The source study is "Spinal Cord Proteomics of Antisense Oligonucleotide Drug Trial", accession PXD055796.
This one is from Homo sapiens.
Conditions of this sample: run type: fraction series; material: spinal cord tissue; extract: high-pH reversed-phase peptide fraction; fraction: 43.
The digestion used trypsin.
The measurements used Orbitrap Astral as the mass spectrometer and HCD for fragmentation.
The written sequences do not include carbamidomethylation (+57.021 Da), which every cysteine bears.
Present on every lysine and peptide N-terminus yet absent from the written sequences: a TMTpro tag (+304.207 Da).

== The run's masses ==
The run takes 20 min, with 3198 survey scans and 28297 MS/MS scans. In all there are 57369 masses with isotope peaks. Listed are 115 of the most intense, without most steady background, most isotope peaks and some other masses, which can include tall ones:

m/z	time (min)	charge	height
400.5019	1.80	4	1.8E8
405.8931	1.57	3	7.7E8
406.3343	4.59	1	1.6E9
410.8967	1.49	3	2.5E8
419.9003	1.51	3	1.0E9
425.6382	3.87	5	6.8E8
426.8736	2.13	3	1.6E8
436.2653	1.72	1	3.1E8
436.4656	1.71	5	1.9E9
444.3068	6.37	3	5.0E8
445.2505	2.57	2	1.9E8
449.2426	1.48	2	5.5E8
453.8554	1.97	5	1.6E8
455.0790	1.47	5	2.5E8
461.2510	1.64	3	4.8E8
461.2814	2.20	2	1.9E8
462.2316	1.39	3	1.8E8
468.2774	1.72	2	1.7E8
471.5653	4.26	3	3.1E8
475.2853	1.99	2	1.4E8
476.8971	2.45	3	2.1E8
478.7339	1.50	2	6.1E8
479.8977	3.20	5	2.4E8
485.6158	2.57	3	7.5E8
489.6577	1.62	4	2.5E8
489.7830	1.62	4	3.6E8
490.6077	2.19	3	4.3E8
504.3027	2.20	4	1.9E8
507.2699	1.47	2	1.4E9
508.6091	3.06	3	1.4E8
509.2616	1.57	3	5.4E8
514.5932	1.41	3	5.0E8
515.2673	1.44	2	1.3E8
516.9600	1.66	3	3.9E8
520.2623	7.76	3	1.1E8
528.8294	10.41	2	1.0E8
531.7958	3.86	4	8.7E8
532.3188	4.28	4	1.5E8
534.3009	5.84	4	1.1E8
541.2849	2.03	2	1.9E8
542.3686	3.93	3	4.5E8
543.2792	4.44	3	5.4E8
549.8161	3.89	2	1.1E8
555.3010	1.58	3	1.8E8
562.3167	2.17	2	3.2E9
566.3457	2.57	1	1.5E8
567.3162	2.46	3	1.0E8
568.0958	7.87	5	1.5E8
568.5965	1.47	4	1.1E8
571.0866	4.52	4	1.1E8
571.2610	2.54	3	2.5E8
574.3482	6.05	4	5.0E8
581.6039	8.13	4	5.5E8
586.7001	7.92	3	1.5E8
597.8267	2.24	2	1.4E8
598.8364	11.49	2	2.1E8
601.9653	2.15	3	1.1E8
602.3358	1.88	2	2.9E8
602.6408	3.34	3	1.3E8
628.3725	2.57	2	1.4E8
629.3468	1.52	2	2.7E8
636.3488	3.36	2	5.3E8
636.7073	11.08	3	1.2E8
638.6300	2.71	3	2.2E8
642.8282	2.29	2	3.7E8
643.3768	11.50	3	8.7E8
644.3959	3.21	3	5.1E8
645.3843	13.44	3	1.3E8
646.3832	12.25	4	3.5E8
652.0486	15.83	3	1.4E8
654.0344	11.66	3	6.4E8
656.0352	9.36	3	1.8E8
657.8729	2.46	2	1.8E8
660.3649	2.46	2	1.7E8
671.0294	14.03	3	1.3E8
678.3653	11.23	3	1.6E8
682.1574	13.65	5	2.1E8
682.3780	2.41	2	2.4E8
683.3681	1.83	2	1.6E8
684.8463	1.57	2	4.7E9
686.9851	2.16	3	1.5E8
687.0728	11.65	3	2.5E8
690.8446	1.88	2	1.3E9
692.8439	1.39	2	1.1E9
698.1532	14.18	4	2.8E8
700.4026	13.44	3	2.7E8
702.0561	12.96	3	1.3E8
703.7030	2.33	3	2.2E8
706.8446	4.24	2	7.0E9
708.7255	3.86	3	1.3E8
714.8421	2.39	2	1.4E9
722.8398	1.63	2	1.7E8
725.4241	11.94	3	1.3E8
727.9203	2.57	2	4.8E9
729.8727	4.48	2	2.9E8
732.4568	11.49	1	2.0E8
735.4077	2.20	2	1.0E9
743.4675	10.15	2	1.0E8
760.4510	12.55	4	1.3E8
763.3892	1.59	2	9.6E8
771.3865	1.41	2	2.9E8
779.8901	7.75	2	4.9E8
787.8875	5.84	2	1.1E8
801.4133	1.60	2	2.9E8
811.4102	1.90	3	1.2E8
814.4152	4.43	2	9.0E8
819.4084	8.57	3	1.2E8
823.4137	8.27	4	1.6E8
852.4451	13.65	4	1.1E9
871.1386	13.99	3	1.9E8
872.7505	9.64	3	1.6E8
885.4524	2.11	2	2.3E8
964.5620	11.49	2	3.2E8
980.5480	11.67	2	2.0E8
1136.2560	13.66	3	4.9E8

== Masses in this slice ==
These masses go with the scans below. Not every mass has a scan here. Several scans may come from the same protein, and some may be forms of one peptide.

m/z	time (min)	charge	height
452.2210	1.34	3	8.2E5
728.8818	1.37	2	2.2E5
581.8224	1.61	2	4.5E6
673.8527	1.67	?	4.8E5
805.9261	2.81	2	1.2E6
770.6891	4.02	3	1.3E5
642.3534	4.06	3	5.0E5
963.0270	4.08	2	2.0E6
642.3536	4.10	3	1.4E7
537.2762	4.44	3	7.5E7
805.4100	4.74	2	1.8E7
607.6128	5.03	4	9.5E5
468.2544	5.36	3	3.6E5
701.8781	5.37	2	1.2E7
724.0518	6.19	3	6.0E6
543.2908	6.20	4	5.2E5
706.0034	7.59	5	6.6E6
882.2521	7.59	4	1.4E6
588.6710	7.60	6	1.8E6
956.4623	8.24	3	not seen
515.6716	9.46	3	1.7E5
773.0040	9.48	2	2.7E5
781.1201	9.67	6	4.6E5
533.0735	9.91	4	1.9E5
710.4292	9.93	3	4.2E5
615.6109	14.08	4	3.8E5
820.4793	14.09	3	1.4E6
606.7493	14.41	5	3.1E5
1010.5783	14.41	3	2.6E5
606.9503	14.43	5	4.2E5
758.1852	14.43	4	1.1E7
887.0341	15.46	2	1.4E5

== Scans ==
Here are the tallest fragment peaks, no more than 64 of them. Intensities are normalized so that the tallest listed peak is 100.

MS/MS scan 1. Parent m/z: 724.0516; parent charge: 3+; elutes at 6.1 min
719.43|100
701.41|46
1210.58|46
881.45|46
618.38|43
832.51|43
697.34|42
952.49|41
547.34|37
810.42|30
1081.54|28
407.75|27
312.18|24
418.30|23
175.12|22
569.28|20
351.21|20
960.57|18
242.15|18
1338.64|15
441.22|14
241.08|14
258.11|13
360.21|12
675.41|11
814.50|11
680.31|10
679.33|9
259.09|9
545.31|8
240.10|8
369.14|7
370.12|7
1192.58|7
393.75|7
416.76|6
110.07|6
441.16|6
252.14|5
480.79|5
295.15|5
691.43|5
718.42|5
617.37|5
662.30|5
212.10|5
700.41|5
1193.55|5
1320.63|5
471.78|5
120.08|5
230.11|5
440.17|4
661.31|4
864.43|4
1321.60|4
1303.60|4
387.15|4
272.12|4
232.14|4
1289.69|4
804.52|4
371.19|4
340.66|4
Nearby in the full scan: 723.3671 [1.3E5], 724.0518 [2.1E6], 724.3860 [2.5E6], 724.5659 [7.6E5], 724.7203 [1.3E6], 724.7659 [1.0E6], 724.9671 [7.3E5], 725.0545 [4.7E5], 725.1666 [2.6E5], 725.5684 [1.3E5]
Ions assigned: 175.12 is y1 +R; 312.18 is y2 +H; 441.22 is y3 +E; 569.28 is y4 +Q; 697.34 is y5 +Q; 810.42 is y6 +I; 881.45 is y7 +A; 952.49 is y8 +A; 1081.54 is y9 +E; 1210.58 is y10 +E; 1338.64 is y11 +Q; 418.30 is b1 +L; 547.34 is b2 +E; 618.38 is b3 +A; 719.43 is b4 +T; 832.51 is b5 +L; 960.57 is b6 +Q; 1289.69 is b9 +EEA; 295.15 is y2-NH3; 679.33 is y5-H2O; 680.31 is y5-NH3; 340.66 is y5-NH3^2+; 864.43 is y7-NH3; 1192.58 is y10-H2O; 1193.55 is y10-NH3; 1320.63 is y11-H2O; 1321.60 is y11-NH3; 661.31 is y11-NH3^2+; 701.41 is b4-H2O; 814.50 is b5-H2O; 691.43 is a4; 804.52 is a5; 230.11 is internal-QE-CO; 240.10 is internal-QE-H2O; 241.08 is internal-EE-H2O; 242.15 is internal-LQ; 258.11 is internal-QE; 259.09 is internal-EE; 272.12 is internal-EAA; 369.14 is internal-QEE-H2O; 371.19 is internal-LQE; 387.15 is internal-QEE; 110.07 is Imm-H
Likeliest peptide: LEATLQEEAAIQQEHR
Assignment confidence: 99%

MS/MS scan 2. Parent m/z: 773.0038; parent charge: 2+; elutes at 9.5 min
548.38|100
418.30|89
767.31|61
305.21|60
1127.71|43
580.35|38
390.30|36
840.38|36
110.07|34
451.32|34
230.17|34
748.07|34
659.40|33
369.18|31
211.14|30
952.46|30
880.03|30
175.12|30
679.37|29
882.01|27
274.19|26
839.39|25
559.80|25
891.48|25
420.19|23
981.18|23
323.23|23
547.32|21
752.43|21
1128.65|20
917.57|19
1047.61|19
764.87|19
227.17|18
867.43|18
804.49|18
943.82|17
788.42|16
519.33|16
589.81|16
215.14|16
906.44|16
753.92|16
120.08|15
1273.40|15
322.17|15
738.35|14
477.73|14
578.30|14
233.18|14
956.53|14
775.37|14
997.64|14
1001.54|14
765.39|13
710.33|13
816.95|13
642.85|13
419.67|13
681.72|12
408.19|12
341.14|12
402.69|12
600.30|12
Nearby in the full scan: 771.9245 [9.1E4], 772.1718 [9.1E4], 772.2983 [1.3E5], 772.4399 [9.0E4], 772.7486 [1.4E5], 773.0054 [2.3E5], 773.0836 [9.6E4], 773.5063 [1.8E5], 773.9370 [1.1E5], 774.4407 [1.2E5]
Ions assigned: 451.32 is y1 +K; 548.38 is y2 +P; 804.49 is y4 +QQ; 917.57 is y5 +L; 1127.71 is y7 +PL; 418.30 is b1 +I; 997.64 is b6; 659.40 is y3-NH3; 390.30 is a1; 580.35 is internal-PLLQQ; 305.21 is intact tag
Likeliest peptide: IPLLQQPK
Assignment confidence: 95%

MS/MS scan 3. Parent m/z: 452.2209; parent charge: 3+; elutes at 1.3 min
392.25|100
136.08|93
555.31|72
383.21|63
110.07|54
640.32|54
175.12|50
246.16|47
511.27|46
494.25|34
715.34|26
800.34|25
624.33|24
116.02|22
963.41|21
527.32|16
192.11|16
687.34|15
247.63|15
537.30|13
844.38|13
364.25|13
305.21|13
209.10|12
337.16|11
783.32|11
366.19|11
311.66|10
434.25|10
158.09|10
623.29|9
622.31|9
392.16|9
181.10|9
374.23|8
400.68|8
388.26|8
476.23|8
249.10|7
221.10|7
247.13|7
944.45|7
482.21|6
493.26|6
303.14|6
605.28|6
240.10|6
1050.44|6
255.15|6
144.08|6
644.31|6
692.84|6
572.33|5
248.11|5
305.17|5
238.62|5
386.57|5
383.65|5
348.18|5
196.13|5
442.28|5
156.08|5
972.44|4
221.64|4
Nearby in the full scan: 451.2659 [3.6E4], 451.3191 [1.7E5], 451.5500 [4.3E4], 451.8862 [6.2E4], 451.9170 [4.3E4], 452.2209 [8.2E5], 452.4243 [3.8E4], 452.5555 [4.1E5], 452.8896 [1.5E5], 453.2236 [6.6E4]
Ions assigned: 175.12 is y1 +R; 246.16 is y2 +A; 383.21 is y3 +H; 192.11 is y3^2+; 511.27 is y4 +Q; 640.32 is y5 +E; 800.34 is y6 +C; 963.41 is y7 +Y; 482.21 is y7^2+; 392.25 is b1 +S; 555.31 is b2 +Y; 715.34 is b3 +C; 844.38 is b4 +E; 972.44 is b5 +Q; 158.09 is y1-NH3; 366.19 is y3-NH3; 493.26 is y4-H2O; 494.25 is y4-NH3; 247.63 is y4-NH3^2+; 622.31 is y5-H2O; 623.29 is y5-NH3; 311.66 is y5-H2O^2+; 783.32 is y6-NH3; 392.16 is y6-NH3^2+; 537.30 is b2-H2O; 364.25 is a1; 527.32 is a2; 687.34 is a3; 944.45 is a5; 209.10 is internal-HA; 337.16 is internal-QHA; 110.07 is Imm-H; 136.08 is Imm-Y; 305.21 is intact tag
Likeliest peptide: SYCEQHAR
Assignment confidence: 99%

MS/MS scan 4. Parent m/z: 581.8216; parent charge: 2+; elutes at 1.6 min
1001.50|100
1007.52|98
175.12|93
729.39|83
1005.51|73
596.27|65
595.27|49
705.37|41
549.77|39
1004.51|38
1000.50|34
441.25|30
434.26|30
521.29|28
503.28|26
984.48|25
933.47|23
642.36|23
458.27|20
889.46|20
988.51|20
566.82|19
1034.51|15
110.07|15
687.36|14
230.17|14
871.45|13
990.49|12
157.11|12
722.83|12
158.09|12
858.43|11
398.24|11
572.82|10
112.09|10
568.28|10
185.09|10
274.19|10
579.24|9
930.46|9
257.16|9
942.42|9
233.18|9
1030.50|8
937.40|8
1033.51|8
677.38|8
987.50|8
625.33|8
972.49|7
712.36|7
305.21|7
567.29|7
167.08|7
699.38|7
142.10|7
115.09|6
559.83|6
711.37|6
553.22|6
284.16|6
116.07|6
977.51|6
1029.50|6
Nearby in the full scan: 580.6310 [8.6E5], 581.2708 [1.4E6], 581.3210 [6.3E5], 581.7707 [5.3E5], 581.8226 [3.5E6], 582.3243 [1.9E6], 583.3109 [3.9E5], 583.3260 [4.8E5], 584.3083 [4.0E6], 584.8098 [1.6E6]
Ions assigned: 175.12 is y1 +R; 274.19 is y2 +V; 458.27 is y4 +PS; 642.36 is y6 +PS; 729.39 is y7 +S; 434.26 is b1 +E; 521.29 is b2 +S; 705.37 is b4 +PS; 889.46 is b6 +PS; 157.11 is y1-H2O; 158.09 is y1-NH3; 257.16 is y2-NH3; 441.25 is y4-NH3; 625.33 is y6-NH3; 711.37 is y7-H2O; 712.36 is y7-NH3; 503.28 is b2-H2O; 687.36 is b4-H2O; 871.45 is b6-H2O; 677.38 is a4; 572.82 is precursor-H2O^2+; 284.16 is internal-PSV; 112.09 is Imm-R-NH3; 305.21 is intact tag
Likeliest peptide: ESPSPSVR
Assignment confidence: 98%

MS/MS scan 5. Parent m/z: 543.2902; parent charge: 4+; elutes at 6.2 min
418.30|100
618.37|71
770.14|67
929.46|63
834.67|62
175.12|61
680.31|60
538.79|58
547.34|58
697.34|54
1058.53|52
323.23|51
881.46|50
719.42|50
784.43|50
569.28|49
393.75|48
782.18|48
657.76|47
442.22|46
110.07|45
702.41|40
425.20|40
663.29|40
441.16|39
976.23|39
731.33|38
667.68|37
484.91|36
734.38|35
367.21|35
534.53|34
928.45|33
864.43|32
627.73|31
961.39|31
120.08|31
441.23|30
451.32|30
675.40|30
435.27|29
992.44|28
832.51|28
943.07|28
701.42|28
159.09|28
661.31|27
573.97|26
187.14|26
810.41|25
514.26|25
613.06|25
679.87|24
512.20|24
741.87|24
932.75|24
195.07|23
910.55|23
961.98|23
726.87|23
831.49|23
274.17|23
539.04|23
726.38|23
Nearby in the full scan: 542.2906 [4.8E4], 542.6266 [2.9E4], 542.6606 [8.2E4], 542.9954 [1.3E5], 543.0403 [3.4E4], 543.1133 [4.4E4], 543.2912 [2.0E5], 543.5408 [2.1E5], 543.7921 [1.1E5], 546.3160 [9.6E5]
The same neutral mass as scan 1, in a different charge state and at about the same time. The peaks in common include that scan's b4, b5, y1, y3, y4, y5, y6 and y7.
Ions assigned: 175.12 is y1 +R; 441.23 is y3 +EH; 569.28 is y4 +Q; 697.34 is y5 +Q; 810.41 is y6 +I; 881.46 is y7 +A; 726.38 is y12^2+; 418.30 is b1 +L; 547.34 is b2 +E; 618.37 is b3 +A; 719.42 is b4 +T; 832.51 is b5 +L; 680.31 is y5-NH3; 864.43 is y7-NH3; 661.31 is y11-NH3^2+; 701.42 is b4-H2O; 538.79 is precursor-H2O^4+; 539.04 is precursor-NH3^4+; 110.07 is Imm-H
Likeliest peptide: LEATLQEEAAIQQEHR
Assignment confidence: 99%

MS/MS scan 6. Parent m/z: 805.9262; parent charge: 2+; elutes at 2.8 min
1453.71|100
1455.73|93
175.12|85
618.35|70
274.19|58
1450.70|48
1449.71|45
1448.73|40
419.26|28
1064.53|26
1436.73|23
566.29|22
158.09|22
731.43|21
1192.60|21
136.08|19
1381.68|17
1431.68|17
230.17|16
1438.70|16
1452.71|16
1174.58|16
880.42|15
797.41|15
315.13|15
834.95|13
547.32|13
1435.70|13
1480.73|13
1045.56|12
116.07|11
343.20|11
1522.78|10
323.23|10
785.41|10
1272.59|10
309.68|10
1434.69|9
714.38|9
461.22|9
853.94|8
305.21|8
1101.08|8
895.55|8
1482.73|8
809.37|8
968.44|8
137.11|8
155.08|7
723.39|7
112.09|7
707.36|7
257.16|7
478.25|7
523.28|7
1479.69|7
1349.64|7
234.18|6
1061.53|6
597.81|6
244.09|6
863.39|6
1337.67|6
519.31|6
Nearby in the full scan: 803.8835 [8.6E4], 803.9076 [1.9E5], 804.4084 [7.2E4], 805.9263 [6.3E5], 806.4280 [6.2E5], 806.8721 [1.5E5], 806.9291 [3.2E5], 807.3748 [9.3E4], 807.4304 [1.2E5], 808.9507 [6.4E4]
Ions assigned: 175.12 is y1 +R; 274.19 is y2 +V; 566.29 is y4 +YE; 809.37 is y6 +NE; 880.42 is y7 +A; 1064.53 is y9 +AI; 1192.60 is y10 +Q; 419.26 is b1 +N; 547.32 is b2 +Q; 618.35 is b3 +A; 731.43 is b4 +I; 1045.56 is b7 +ANE; 1337.67 is b9 +YE; 1436.73 is b10 +V; 158.09 is y1-NH3; 257.16 is y2-NH3; 863.39 is y7-NH3; 1174.58 is y10-H2O; 797.41 is precursor-NH3^2+; 244.09 is internal-NE; 315.13 is internal-ANE; 112.09 is Imm-R-NH3; 136.08 is Imm-Y; 305.21 is intact tag
Likeliest peptide: NQAIANEYEVR
Assignment confidence: 99%

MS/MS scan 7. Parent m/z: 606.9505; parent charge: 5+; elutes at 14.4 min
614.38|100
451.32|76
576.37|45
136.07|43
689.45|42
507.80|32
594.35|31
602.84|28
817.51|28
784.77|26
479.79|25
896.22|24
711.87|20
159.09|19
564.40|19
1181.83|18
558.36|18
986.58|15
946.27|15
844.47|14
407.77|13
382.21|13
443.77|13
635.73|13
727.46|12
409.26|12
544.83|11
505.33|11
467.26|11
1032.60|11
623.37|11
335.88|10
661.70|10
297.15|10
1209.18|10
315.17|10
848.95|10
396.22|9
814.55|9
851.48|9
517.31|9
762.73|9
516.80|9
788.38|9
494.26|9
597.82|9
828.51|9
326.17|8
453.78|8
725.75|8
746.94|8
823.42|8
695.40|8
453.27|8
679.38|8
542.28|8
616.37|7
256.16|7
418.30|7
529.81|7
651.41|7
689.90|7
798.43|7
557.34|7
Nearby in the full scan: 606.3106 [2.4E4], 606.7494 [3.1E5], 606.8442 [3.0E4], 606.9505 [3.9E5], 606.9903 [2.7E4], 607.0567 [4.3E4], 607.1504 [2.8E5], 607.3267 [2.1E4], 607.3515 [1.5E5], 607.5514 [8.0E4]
Ions assigned: 451.32 is y1 +K; 614.38 is y2 +Y; 727.46 is y3 +I; 828.51 is y4 +T; 986.58 is y6 +GT; 418.30 is b1 +I; 505.33 is b2 +S; 576.37 is b3 +A; 689.45 is b4 +L; 817.51 is b5 +Q; 1032.60 is b8 +SAG; 689.90 is y10-NH3^2+; 256.16 is internal-GVV; 297.15 is internal-PAQ; 315.17 is internal-SAGV; 467.26 is internal-PAQLG; 136.07 is Imm-Y
Likeliest peptide: ISALQSAGVVVSMSPAQLGTTIYK as its M+1 isotope
Assignment confidence: 90%

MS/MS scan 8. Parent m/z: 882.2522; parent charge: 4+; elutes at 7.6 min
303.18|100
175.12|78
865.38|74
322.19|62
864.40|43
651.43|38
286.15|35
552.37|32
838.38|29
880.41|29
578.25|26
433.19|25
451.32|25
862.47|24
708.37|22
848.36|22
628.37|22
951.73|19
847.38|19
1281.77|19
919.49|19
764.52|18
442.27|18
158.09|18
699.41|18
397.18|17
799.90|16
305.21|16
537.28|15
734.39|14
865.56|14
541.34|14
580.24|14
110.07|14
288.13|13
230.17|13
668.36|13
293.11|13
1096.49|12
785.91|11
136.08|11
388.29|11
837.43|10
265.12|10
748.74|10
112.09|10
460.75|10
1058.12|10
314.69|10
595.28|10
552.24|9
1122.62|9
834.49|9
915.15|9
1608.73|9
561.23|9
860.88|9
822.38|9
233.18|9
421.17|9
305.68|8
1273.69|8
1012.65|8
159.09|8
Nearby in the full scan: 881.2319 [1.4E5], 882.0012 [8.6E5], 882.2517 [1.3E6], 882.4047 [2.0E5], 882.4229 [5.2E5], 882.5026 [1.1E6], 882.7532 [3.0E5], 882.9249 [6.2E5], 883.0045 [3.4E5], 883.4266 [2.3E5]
Ions assigned: 451.32 is y1 +K; 552.37 is y2 +T; 651.43 is y3 +V; 764.52 is y4 +I; 865.56 is y5 +T; 1012.65 is y6 +F; 1281.77 is y9 +PAT; 1058.12 is y14^2+; 442.27 is b1 +H; 541.34 is b2 +V; 628.37 is b3 +S; 314.69 is b3^2+; 699.41 is b4 +A; 862.47 is b5 +Y; 919.49 is b6 +G; 537.28 is b8^2+ +PG; 1273.69 is b10 +LS; 734.39 is b12^2+ +HG; 799.90 is b13^2+ +M; 1122.62 is b16^2+ +VNK; 748.74 is b16^3+; 305.68 is b3-H2O^2+; 110.07 is Imm-H; 136.08 is Imm-Y; 305.21 is intact tag
Likeliest peptide: HVSAYGPGLSHGMVNKPATFTIVTK as its M+1 isotope
Assignment confidence: 99%

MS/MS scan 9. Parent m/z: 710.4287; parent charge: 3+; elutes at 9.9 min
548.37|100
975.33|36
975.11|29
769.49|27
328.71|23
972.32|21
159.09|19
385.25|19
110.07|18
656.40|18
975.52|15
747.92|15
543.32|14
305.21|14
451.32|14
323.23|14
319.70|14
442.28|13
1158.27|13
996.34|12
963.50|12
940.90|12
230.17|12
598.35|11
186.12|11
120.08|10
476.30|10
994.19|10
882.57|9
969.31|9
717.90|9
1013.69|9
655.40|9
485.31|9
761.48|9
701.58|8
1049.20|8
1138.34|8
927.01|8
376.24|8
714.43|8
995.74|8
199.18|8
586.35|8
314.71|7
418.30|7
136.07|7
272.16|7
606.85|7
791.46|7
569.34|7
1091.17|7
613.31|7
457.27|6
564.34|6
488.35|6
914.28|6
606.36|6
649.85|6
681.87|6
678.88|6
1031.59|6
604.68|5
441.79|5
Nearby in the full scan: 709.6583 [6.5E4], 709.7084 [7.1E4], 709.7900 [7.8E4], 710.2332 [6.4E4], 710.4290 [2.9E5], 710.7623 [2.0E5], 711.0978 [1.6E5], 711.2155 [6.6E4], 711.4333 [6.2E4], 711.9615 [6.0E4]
Ions assigned: 451.32 is y1 +K; 548.37 is y2 +P; 761.48 is y4 +NV; 442.28 is b1 +H; 543.32 is b2 +T; 272.16 is b2^2+; 656.40 is b3 +I; 328.71 is b3^2+; 769.49 is b4 +I; 385.25 is b4^2+; 882.57 is b5 +I; 441.79 is b5^2+; 485.31 is b6^2+ +S; 606.85 is b8^2+ +WG; 791.46 is b12^2+; 319.70 is b3-H2O^2+; 376.24 is b4-H2O^2+; 476.30 is b6-H2O^2+; 569.34 is b7-H2O^2+; 110.07 is Imm-H; 159.09 is Imm-W; 305.21 is intact tag
Likeliest peptide: HTIIISWGGVNVPK
Assignment confidence: 99%

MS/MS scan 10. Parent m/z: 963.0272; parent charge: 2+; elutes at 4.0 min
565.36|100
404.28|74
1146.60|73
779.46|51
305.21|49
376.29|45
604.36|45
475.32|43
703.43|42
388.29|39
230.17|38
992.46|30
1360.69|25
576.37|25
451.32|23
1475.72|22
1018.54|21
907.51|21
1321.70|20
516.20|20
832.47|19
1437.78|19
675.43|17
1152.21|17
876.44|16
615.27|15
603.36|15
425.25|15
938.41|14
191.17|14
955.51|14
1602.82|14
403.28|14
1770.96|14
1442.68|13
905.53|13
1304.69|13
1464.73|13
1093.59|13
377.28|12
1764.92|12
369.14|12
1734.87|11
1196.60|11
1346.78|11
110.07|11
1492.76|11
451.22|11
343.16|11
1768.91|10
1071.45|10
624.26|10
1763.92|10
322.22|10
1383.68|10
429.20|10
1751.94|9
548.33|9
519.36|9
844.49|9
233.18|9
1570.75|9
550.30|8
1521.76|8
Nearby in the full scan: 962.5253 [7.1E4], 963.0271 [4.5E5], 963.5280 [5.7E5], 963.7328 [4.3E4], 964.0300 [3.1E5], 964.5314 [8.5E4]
Ions assigned: 451.32 is y1 +K; 565.36 is y2 +N; 779.46 is y4 +VD; 907.51 is y5 +Q; 1093.59 is y7 +GE; 1321.70 is y9 +VE; 1521.76 is y11 +AE; 404.28 is b1 +V; 475.32 is b2 +A; 604.36 is b3 +E; 703.43 is b4 +V; 832.47 is b5 +E; 1018.54 is b7 +GE; 1146.60 is b8 +Q; 1360.69 is b10 +VD; 548.33 is y2-NH3; 376.29 is a1; 576.37 is a3; 675.43 is a4; 343.16 is internal-QVD; 429.20 is internal-AEVE; 305.21 is intact tag
Likeliest peptide: VAEVEGEQVDNK
Assignment confidence: 99%

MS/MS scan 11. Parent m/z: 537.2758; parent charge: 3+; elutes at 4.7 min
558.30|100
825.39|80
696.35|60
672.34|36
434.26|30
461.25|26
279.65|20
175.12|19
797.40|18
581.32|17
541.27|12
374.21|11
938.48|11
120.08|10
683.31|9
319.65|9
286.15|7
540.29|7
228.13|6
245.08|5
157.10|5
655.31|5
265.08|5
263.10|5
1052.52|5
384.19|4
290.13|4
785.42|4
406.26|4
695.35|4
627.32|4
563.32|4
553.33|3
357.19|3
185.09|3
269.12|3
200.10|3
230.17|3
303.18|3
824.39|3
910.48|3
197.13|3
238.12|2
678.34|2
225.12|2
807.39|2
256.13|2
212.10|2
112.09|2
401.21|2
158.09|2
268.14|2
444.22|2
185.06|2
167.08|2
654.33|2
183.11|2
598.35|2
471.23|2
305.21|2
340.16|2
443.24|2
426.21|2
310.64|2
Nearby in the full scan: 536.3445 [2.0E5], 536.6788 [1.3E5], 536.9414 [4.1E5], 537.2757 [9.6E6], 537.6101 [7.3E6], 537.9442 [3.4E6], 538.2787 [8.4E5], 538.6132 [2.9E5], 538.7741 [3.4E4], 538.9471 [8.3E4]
Ions assigned: 175.12 is y1 +R; 303.18 is y2 +Q; 374.21 is y3 +A; 461.25 is y4 +S; 558.30 is y5 +P; 279.65 is y5^2+; 672.34 is y6 +N; 785.42 is y7 +L; 434.26 is b1 +E; 581.32 is b2 +F; 696.35 is b3 +D; 825.39 is b4 +E; 938.48 is b5 +L; 1052.52 is b6 +N; 158.09 is y1-NH3; 286.15 is y2-NH3; 357.19 is y3-NH3; 443.24 is y4-H2O; 444.22 is y4-NH3; 540.29 is y5-H2O; 541.27 is y5-NH3; 654.33 is y6-H2O; 655.31 is y6-NH3; 563.32 is b2-H2O; 678.34 is b3-H2O; 807.39 is b4-H2O; 406.26 is a1; 553.33 is a2; 797.40 is a4; 910.48 is a5; 157.10 is internal-PS-CO; 167.08 is internal-PS-H2O; 185.09 is internal-PS; 200.10 is internal-AQ; 212.10 is internal-NP; 228.13 is internal-LN; 238.12 is internal-PSA-H2O; 245.08 is internal-DE; 256.13 is internal-PSA; 263.10 is internal-FD; 384.19 is internal-PSAQ; 112.09 is Imm-R-NH3; 120.08 is Imm-F; 305.21 is intact tag
Likeliest peptide: EFDELNPSAQR
Assignment confidence: 99%

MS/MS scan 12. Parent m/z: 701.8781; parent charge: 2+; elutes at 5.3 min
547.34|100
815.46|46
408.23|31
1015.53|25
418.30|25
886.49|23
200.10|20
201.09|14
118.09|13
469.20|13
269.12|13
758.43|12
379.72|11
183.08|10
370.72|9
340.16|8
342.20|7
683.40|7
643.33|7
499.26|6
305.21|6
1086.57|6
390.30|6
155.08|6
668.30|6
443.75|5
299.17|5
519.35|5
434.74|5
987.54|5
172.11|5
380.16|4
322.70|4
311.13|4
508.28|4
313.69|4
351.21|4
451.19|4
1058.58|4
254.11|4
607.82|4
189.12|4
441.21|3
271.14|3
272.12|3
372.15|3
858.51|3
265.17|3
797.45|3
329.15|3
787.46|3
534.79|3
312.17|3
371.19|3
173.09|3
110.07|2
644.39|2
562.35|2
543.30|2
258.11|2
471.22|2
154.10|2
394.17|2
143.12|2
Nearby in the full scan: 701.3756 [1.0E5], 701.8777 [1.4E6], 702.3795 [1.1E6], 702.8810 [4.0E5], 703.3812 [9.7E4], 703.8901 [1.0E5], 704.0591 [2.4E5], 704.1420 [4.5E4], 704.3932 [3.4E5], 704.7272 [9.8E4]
Ions assigned: 118.09 is y1 +V; 189.12 is y2 +A; 418.30 is b1 +L; 547.34 is b2 +E; 644.39 is b3 +P; 758.43 is b5 +GG; 815.46 is b6 +G; 886.49 is b7 +A; 1015.53 is b8 +E; 1086.57 is b9 +A; 299.17 is y3-H2O; 371.19 is y4-NH3; 683.40 is b4-H2O; 797.45 is b6-H2O; 390.30 is a1; 519.35 is a2; 787.46 is a6; 987.54 is a8; 155.08 is internal-PG; 172.11 is internal-AQ-CO; 173.09 is internal-AE-CO; 183.08 is internal-AE-H2O; 200.10 is internal-AQ; 201.09 is internal-AE; 254.11 is internal-AEA-H2O; 258.11 is internal-GAE; 269.12 is internal-PGGG; 271.14 is internal-AQA; 272.12 is internal-AEA; 311.13 is internal-EAQ-H2O; 329.15 is internal-EAQ; 340.16 is internal-PGGGA; 469.20 is internal-PGGGAE; 305.21 is intact tag
Likeliest peptide: LEPGGGAEAQAV
Assignment confidence: 99%

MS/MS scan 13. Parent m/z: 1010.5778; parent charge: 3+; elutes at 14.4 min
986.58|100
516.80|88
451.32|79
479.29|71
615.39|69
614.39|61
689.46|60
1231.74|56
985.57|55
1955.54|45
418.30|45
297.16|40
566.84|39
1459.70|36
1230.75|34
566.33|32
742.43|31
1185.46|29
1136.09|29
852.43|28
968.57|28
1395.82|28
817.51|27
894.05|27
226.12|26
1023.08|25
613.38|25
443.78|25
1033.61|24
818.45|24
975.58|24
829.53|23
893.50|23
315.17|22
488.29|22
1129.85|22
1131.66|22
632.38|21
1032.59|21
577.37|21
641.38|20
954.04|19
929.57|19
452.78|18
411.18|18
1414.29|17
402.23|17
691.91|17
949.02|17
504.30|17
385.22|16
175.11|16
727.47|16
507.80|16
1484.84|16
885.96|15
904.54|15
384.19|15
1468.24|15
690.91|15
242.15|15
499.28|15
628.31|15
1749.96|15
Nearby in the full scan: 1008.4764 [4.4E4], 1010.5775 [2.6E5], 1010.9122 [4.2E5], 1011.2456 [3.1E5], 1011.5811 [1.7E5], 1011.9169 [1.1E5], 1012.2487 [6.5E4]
Ions assigned: 451.32 is y1 +K; 614.39 is y2 +Y; 727.47 is y3 +I; 929.57 is y5 +TT; 986.58 is y6 +G; 1395.82 is y10; 418.30 is b1 +I; 689.46 is b4 +SAL; 817.51 is b5 +Q; 904.54 is b6 +S; 975.58 is b7 +A; 1032.59 is b8 +G; 1131.66 is b9 +V; 1230.75 is b10 +V; 968.57 is y6-H2O; 641.38 is y9-NH3^2+; 297.16 is internal-PAQ; 315.17 is internal-SAGV; 384.19 is internal-SPAQ
Likeliest peptide: ISALQSAGVVVSMSPAQLGTTIYK
Assignment confidence: 99%

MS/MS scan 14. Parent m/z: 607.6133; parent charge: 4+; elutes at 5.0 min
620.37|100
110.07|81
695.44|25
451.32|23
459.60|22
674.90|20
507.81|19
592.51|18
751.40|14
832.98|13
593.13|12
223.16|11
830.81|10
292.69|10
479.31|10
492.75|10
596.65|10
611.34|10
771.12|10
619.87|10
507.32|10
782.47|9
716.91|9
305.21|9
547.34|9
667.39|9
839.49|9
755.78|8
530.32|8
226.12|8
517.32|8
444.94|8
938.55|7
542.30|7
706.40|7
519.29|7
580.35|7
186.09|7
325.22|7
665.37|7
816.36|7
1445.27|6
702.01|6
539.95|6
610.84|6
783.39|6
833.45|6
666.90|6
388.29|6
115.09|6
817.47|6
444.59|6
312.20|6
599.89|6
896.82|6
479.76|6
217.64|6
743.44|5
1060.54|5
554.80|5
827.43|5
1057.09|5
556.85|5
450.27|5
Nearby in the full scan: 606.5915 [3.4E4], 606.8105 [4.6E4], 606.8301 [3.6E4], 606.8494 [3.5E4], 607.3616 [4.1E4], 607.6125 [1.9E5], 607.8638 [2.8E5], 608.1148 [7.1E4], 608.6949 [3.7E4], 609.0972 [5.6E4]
Ions assigned: 451.32 is y1 +K; 695.44 is y3 +PF; 782.47 is y4 +S; 839.49 is y5 +G; 938.55 is y6 +V; 507.81 is b4^2+; 620.37 is b6^2+ +PQ; 459.60 is b7^3+ +H; 530.32 is b9^3+ +IV; 517.32 is y7-H2O^2+; 547.34 is b5-H2O^2+; 226.12 is internal-PQ; 110.07 is Imm-H; 305.21 is intact tag
Likeliest peptide: KYGGPQHIVGSPFK
Assignment confidence: 99%

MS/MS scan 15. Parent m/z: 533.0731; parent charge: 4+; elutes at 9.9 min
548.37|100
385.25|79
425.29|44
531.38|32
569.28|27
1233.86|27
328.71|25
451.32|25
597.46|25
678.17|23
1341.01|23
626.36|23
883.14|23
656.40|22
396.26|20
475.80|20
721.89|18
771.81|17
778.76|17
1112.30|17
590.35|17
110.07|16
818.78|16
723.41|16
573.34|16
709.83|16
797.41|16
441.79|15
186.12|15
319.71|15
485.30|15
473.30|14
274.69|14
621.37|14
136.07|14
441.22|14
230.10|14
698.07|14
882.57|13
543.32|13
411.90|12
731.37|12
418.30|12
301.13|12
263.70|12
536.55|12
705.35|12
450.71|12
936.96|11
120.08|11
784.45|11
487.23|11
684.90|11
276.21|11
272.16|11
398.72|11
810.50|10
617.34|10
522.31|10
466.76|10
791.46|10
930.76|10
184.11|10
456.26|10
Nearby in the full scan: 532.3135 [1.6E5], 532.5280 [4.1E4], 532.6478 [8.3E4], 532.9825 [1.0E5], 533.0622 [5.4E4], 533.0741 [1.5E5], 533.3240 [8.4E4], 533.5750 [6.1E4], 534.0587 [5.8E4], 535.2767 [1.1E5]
Same neutral mass as scan 9, in a different charge state and at about the same time. Shared peaks include scan 9's b3^2+, b4^2+, b5, b5^2+, b6^2+, b12^2+, y1 and y2.
Ions assigned: 451.32 is y1 +K; 548.37 is y2 +P; 274.69 is y2^2+; 543.32 is b2 +HT; 272.16 is b2^2+; 656.40 is b3 +I; 328.71 is b3^2+; 385.25 is b4^2+ +I; 882.57 is b5 +I; 441.79 is b5^2+; 485.30 is b6^2+ +S; 684.90 is b10^2+; 791.46 is b12^2+ +NV; 626.36 is b9-H2O^2+; 301.13 is internal-WGG; 110.07 is Imm-H
Likeliest peptide: HTIIISWGGVNVPK
Assignment confidence: 99%

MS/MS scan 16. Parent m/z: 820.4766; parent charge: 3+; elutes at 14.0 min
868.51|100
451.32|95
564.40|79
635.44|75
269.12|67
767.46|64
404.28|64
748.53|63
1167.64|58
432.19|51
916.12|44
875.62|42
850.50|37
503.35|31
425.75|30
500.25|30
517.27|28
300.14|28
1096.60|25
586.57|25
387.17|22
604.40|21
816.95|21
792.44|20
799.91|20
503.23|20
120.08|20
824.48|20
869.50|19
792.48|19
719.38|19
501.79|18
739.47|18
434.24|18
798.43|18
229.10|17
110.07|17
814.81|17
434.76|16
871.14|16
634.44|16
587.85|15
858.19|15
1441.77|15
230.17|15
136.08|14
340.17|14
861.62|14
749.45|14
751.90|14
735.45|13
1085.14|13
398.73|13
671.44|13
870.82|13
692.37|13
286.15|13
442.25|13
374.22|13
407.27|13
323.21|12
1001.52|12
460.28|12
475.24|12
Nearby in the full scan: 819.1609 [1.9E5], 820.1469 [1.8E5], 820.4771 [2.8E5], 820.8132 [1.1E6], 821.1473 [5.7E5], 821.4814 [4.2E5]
Ions assigned: 451.32 is y1 +K; 564.40 is y2 +I; 635.44 is y3 +A; 748.53 is y4 +I; 861.62 is y5 +L; 404.28 is b1 +V; 503.35 is b2 +V; 604.40 is b3 +T; 767.46 is b4 +Y; 868.51 is b5 +T; 1096.60 is b7 +PM; 1167.64 is b8 +A; 749.45 is b4-H2O; 850.50 is b5-H2O; 739.47 is a4; 814.81 is precursor-NH3^3+; 229.10 is internal-PM; 269.12 is internal-PGN; 300.14 is internal-PMA; 432.19 is internal-PGNY; 136.08 is Imm-Y
Likeliest peptide: VVTYTPMAPGNYLIAIK
Assignment confidence: 99%

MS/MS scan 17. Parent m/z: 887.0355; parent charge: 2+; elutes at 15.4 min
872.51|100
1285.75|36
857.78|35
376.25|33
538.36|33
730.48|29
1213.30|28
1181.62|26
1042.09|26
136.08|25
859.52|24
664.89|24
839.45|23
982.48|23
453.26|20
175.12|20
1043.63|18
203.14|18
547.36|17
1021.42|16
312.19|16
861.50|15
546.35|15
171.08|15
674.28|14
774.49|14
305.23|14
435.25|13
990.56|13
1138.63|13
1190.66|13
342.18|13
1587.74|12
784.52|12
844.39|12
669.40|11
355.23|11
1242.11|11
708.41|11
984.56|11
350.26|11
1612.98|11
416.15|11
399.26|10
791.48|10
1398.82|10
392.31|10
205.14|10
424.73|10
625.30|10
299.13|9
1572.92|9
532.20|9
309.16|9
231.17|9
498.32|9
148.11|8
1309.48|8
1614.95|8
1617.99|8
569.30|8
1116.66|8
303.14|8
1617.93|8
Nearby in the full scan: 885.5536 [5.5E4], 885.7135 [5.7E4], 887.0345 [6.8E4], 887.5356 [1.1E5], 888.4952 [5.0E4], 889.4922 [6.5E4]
Ions assigned: 175.12 is y1 +R; 376.25 is b1 +A; 730.48 is b4 +LLQ; 859.52 is b5 +E; 990.56 is b6 +M
Likeliest peptide: ALLQEMPLTALLR
Assignment confidence: 65%

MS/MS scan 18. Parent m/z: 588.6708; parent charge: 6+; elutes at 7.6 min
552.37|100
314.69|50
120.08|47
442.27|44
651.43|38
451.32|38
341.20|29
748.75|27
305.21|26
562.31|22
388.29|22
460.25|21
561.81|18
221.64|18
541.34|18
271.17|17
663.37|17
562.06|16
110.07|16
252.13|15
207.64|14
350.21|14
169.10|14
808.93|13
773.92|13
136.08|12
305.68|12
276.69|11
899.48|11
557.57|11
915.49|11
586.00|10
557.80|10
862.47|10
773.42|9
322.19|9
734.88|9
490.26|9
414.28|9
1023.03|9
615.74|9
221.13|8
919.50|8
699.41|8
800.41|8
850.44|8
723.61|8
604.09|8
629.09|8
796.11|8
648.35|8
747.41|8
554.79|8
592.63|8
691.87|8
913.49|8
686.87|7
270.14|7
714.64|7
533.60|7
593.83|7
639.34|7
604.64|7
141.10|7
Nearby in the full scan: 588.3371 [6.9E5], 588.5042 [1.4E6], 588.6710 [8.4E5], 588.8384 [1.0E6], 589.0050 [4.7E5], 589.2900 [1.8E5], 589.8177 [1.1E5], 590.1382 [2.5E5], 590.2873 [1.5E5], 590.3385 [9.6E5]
Ions assigned: 451.32 is y1 +K; 552.37 is y2 +T; 276.69 is y2^2+; 651.43 is y3 +V; 442.27 is b1 +H; 221.64 is b1^2+; 541.34 is b2 +V; 271.17 is b2^2+; 314.69 is b3^2+ +S; 699.41 is b4 +A; 350.21 is b4^2+; 862.47 is b5 +Y; 919.50 is b6 +G; 460.25 is b6^2+; 593.83 is b9^2+ +PGL; 533.60 is b13^3+; 604.64 is b15^3+ +VN; 748.75 is b16^3+ +K; 305.68 is b3-H2O^2+; 341.20 is b4-H2O^2+; 414.28 is a1; 141.10 is internal-PA-CO; 169.10 is internal-PA; 252.13 is internal-PAT-H2O; 270.14 is internal-PAT; 110.07 is Imm-H; 120.08 is Imm-F; 136.08 is Imm-Y; 305.21 is intact tag
Likeliest peptide: HVSAYGPGLSHGMVNKPATFTIVTK as its M+2 isotope
Assignment confidence: 98%

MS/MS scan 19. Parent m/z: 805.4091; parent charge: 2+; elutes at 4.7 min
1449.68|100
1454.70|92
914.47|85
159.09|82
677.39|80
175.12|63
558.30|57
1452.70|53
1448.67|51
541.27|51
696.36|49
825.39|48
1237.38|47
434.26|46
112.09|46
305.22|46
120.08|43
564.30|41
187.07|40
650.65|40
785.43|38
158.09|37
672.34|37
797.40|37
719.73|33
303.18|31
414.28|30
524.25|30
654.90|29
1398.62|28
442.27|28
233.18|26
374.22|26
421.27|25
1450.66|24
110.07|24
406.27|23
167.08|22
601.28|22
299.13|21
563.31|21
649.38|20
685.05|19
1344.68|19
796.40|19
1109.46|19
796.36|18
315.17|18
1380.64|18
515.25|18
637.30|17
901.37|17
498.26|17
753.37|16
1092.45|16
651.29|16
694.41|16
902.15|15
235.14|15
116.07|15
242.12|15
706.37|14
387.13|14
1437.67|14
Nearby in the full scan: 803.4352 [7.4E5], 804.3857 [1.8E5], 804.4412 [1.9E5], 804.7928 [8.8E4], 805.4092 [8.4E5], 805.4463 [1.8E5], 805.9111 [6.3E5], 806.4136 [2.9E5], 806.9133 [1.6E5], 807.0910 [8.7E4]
Same neutral mass as scan 11, at another charge and at about the same time. Shared peaks include scan 11's b3, b4, y1, y2, y3, y5, y6 and y7.
Ions assigned: 175.12 is y1 +R; 303.18 is y2 +Q; 374.22 is y3 +A; 558.30 is y5 +PS; 672.34 is y6 +N; 785.43 is y7 +L; 914.47 is y8 +E; 515.25 is y9^2+ +D; 434.26 is b1 +E; 696.36 is b3 +FD; 825.39 is b4 +E; 158.09 is y1-NH3; 541.27 is y5-NH3; 563.31 is b2-H2O; 406.27 is a1; 797.40 is a4; 796.40 is precursor-H2O^2+; 299.13 is internal-NPS; 112.09 is Imm-R-NH3; 120.08 is Imm-F; 305.22 is intact tag
Likeliest peptide: EFDELNPSAQR
Assignment confidence: 99%

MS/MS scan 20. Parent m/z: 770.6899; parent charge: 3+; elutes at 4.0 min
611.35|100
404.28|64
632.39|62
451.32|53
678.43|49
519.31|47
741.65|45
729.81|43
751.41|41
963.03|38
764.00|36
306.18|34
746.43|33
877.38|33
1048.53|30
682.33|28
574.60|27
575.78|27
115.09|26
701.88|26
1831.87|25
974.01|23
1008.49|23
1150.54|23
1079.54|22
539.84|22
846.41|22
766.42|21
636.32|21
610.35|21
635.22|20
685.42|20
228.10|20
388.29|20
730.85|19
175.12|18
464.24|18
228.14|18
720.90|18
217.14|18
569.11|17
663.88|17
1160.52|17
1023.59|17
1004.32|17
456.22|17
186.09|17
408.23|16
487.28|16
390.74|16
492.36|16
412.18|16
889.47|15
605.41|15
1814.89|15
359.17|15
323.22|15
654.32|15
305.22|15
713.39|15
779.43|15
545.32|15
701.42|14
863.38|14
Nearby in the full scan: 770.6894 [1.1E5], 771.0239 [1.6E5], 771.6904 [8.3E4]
Ions assigned: 451.32 is y1 +K; 306.18 is y2^2+ +C; 1160.52 is y7; 404.28 is b1 +V; 519.31 is b2 +D; 632.39 is b3 +I; 746.43 is b4 +N; 751.41 is y4-H2O
Likeliest peptide: VDINCEDM(+15.99)EDGTCK
Assignment confidence: 99%

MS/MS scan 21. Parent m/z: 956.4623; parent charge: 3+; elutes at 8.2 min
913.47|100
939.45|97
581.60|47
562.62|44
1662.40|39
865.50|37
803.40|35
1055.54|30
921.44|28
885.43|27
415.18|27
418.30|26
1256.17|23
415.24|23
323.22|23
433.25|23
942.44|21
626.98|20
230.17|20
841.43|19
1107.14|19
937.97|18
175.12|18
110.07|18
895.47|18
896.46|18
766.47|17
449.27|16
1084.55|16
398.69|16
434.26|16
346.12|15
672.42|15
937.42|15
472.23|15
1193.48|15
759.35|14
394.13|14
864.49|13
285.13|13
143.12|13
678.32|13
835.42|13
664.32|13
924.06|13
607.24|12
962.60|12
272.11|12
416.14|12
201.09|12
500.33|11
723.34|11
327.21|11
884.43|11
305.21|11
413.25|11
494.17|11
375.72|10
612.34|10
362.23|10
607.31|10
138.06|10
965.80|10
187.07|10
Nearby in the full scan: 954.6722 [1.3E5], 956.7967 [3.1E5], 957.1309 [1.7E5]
Ions assigned: 865.50 is y5; 433.25 is y5^2+; 449.27 is b2 +SG; 885.43 is b6; 942.44 is b7 +G; 1055.54 is b8 +L; 375.72 is y4-H2O^2+; 305.21 is intact tag
Likeliest peptide: SGYSDAGLGLGDETDEMPSTEK
Assignment confidence: 55%

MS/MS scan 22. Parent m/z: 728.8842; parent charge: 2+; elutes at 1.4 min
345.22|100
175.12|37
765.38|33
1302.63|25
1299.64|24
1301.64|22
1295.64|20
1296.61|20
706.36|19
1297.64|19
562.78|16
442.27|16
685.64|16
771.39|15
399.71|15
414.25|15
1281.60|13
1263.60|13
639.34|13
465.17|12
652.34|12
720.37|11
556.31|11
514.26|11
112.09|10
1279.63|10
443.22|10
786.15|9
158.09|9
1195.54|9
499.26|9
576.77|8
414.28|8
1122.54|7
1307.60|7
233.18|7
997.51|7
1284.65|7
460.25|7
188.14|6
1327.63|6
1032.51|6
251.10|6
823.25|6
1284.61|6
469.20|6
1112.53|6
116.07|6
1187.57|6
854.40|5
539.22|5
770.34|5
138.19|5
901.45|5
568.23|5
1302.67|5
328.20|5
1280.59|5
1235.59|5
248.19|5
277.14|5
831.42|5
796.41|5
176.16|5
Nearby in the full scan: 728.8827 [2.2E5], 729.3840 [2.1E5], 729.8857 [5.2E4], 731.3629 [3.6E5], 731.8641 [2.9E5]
Ions assigned: 175.12 is y1 +R; 345.22 is y3 +GL; 460.25 is y4 +N(+0.98); 901.45 is y9; 442.27 is b1 +H; 556.31 is b2 +N; 997.51 is b7; 499.26 is b7^2+; 1112.53 is b8 +N(+0.98); 158.09 is y1-NH3; 443.22 is y4-NH3; 576.77 is b9-NH3^2+; 414.28 is a1; 720.37 is precursor-NH3^2+; 112.09 is Imm-R-NH3
Likeliest peptide: HNAQGQGN(+0.98)GLR
Assignment confidence: 95%

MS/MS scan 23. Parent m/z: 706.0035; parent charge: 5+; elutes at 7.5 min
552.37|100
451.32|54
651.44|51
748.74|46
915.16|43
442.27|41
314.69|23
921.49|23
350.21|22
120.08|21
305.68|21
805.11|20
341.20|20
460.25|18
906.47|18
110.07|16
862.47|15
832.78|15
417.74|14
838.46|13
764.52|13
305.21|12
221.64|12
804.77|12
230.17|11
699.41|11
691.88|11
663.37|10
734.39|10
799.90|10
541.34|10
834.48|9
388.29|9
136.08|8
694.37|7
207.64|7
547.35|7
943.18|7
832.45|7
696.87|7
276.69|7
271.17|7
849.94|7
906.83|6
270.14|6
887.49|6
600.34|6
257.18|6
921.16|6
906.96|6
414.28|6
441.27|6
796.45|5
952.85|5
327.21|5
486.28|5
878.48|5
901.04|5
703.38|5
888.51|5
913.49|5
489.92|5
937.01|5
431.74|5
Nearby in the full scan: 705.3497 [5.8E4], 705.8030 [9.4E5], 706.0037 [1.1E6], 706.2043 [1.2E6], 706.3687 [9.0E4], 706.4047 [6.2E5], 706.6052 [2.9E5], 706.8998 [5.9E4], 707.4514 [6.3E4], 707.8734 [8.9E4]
Ions assigned: 451.32 is y1 +K; 552.37 is y2 +T; 276.69 is y2^2+; 651.44 is y3 +V; 764.52 is y4 +I; 888.51 is y20^3+; 442.27 is b1 +H; 221.64 is b1^2+; 541.34 is b2 +V; 271.17 is b2^2+; 314.69 is b3^2+ +S; 699.41 is b4 +A; 350.21 is b4^2+; 862.47 is b5 +Y; 431.74 is b5^2+; 460.25 is b6^2+ +G; 734.39 is b12^2+; 489.92 is b12^3+; 799.90 is b13^2+ +M; 906.47 is b15^2+ +VN; 748.74 is b16^3+ +K; 804.77 is b18^3+ +PA; 838.46 is b19^3+ +T; 887.49 is b20^3+ +F; 921.16 is b21^3+ +T; 305.68 is b3-H2O^2+; 341.20 is b4-H2O^2+; 696.87 is b11-H2O^2+; 414.28 is a1; 834.48 is a5; 270.14 is internal-PAT; 547.35 is internal-NK; 110.07 is Imm-H; 120.08 is Imm-F; 136.08 is Imm-Y; 305.21 is intact tag; 805.11 is b18^3+ M+1; 921.49 is b21^3+ M+1
Likeliest peptide: HVSAYGPGLSHGMVNKPATFTIVTK as its M+1 isotope
Assignment confidence: 98%

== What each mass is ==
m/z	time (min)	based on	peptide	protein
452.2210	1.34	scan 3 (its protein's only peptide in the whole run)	SYCEQHAR	GNG7 (rests on one peptide)
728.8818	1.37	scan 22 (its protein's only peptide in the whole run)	HNAQGQGN(+0.98)GLR	PPM1A (rests on one peptide)
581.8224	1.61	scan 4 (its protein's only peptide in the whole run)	ESPSPSVR	CC2D1B (rests on one peptide)
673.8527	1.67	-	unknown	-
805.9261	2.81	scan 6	NQAIANEYEVR	FAM98A
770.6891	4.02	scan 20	VDINCEDM(+15.99)EDGTCK	FLNC
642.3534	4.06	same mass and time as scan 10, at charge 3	VAEVEGEQVDNK	LETM1
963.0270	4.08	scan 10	VAEVEGEQVDNK	LETM1
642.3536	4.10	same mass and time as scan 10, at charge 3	VAEVEGEQVDNK	LETM1
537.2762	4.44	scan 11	EFDELNPSAQR	ATP2A2
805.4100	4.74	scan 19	EFDELNPSAQR	ATP2A2
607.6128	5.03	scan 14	KYGGPQHIVGSPFK	FLNC
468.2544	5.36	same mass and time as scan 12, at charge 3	LEPGGGAEAQAV	FLNC
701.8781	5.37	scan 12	LEPGGGAEAQAV	FLNC
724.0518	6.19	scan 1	LEATLQEEAAIQQEHR	LETM1
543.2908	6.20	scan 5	LEATLQEEAAIQQEHR	LETM1
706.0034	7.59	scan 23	HVSAYGPGLSHGMVNKPATFTIVTK as its M+1 isotope	FLNC
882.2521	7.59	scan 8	HVSAYGPGLSHGMVNKPATFTIVTK as its M+1 isotope	FLNC
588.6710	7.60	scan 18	HVSAYGPGLSHGMVNKPATFTIVTK as its M+2 isotope	FLNC
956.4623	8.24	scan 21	SGYSDAGLGLGDETDEMPSTEK (uncertain)	FLNC, if the peptide is right
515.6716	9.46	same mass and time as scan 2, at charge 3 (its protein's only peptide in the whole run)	IPLLQQPK	PAM (rests on one peptide)
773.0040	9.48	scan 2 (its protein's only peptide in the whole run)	IPLLQQPK	PAM (rests on one peptide)
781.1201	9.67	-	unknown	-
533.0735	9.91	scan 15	HTIIISWGGVNVPK	FLNC
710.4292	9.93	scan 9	HTIIISWGGVNVPK	FLNC
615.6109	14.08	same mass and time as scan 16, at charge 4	VVTYTPMAPGNYLIAIK	FLNC
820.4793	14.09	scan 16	VVTYTPMAPGNYLIAIK	FLNC
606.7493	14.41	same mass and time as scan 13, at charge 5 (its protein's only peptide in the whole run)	ISALQSAGVVVSMSPAQLGTTIYK	SUCLG1 (rests on one peptide)
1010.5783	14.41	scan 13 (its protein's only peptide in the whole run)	ISALQSAGVVVSMSPAQLGTTIYK	SUCLG1 (rests on one peptide)
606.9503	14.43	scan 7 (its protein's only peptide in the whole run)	ISALQSAGVVVSMSPAQLGTTIYK as its M+1 isotope	SUCLG1 (rests on one peptide)
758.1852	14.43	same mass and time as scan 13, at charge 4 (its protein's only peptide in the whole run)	ISALQSAGVVVSMSPAQLGTTIYK	SUCLG1 (rests on one peptide)
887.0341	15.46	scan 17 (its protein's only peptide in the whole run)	ALLQEMPLTALLR (uncertain)	RO60, if the peptide is right (rests on one peptide)

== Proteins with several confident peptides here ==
- Scans 1, 5 and 10: 2 peptides of Mitochondrial proton/calcium exchanger protein (LETM1, O95202). These scans cover residues 452-463 and 466-481 of its 739 residues.
- Scans 8, 9, 12, 14, 15, 16, 18, 20 and 23: 6 peptides of Filamin-C (FLNC, Q14315). These scans cover residues 738-751, 1015-1026, 1861-1885, 2084-2097 and 2560-2589 of its 2725 residues. Scan 21 may belong here too.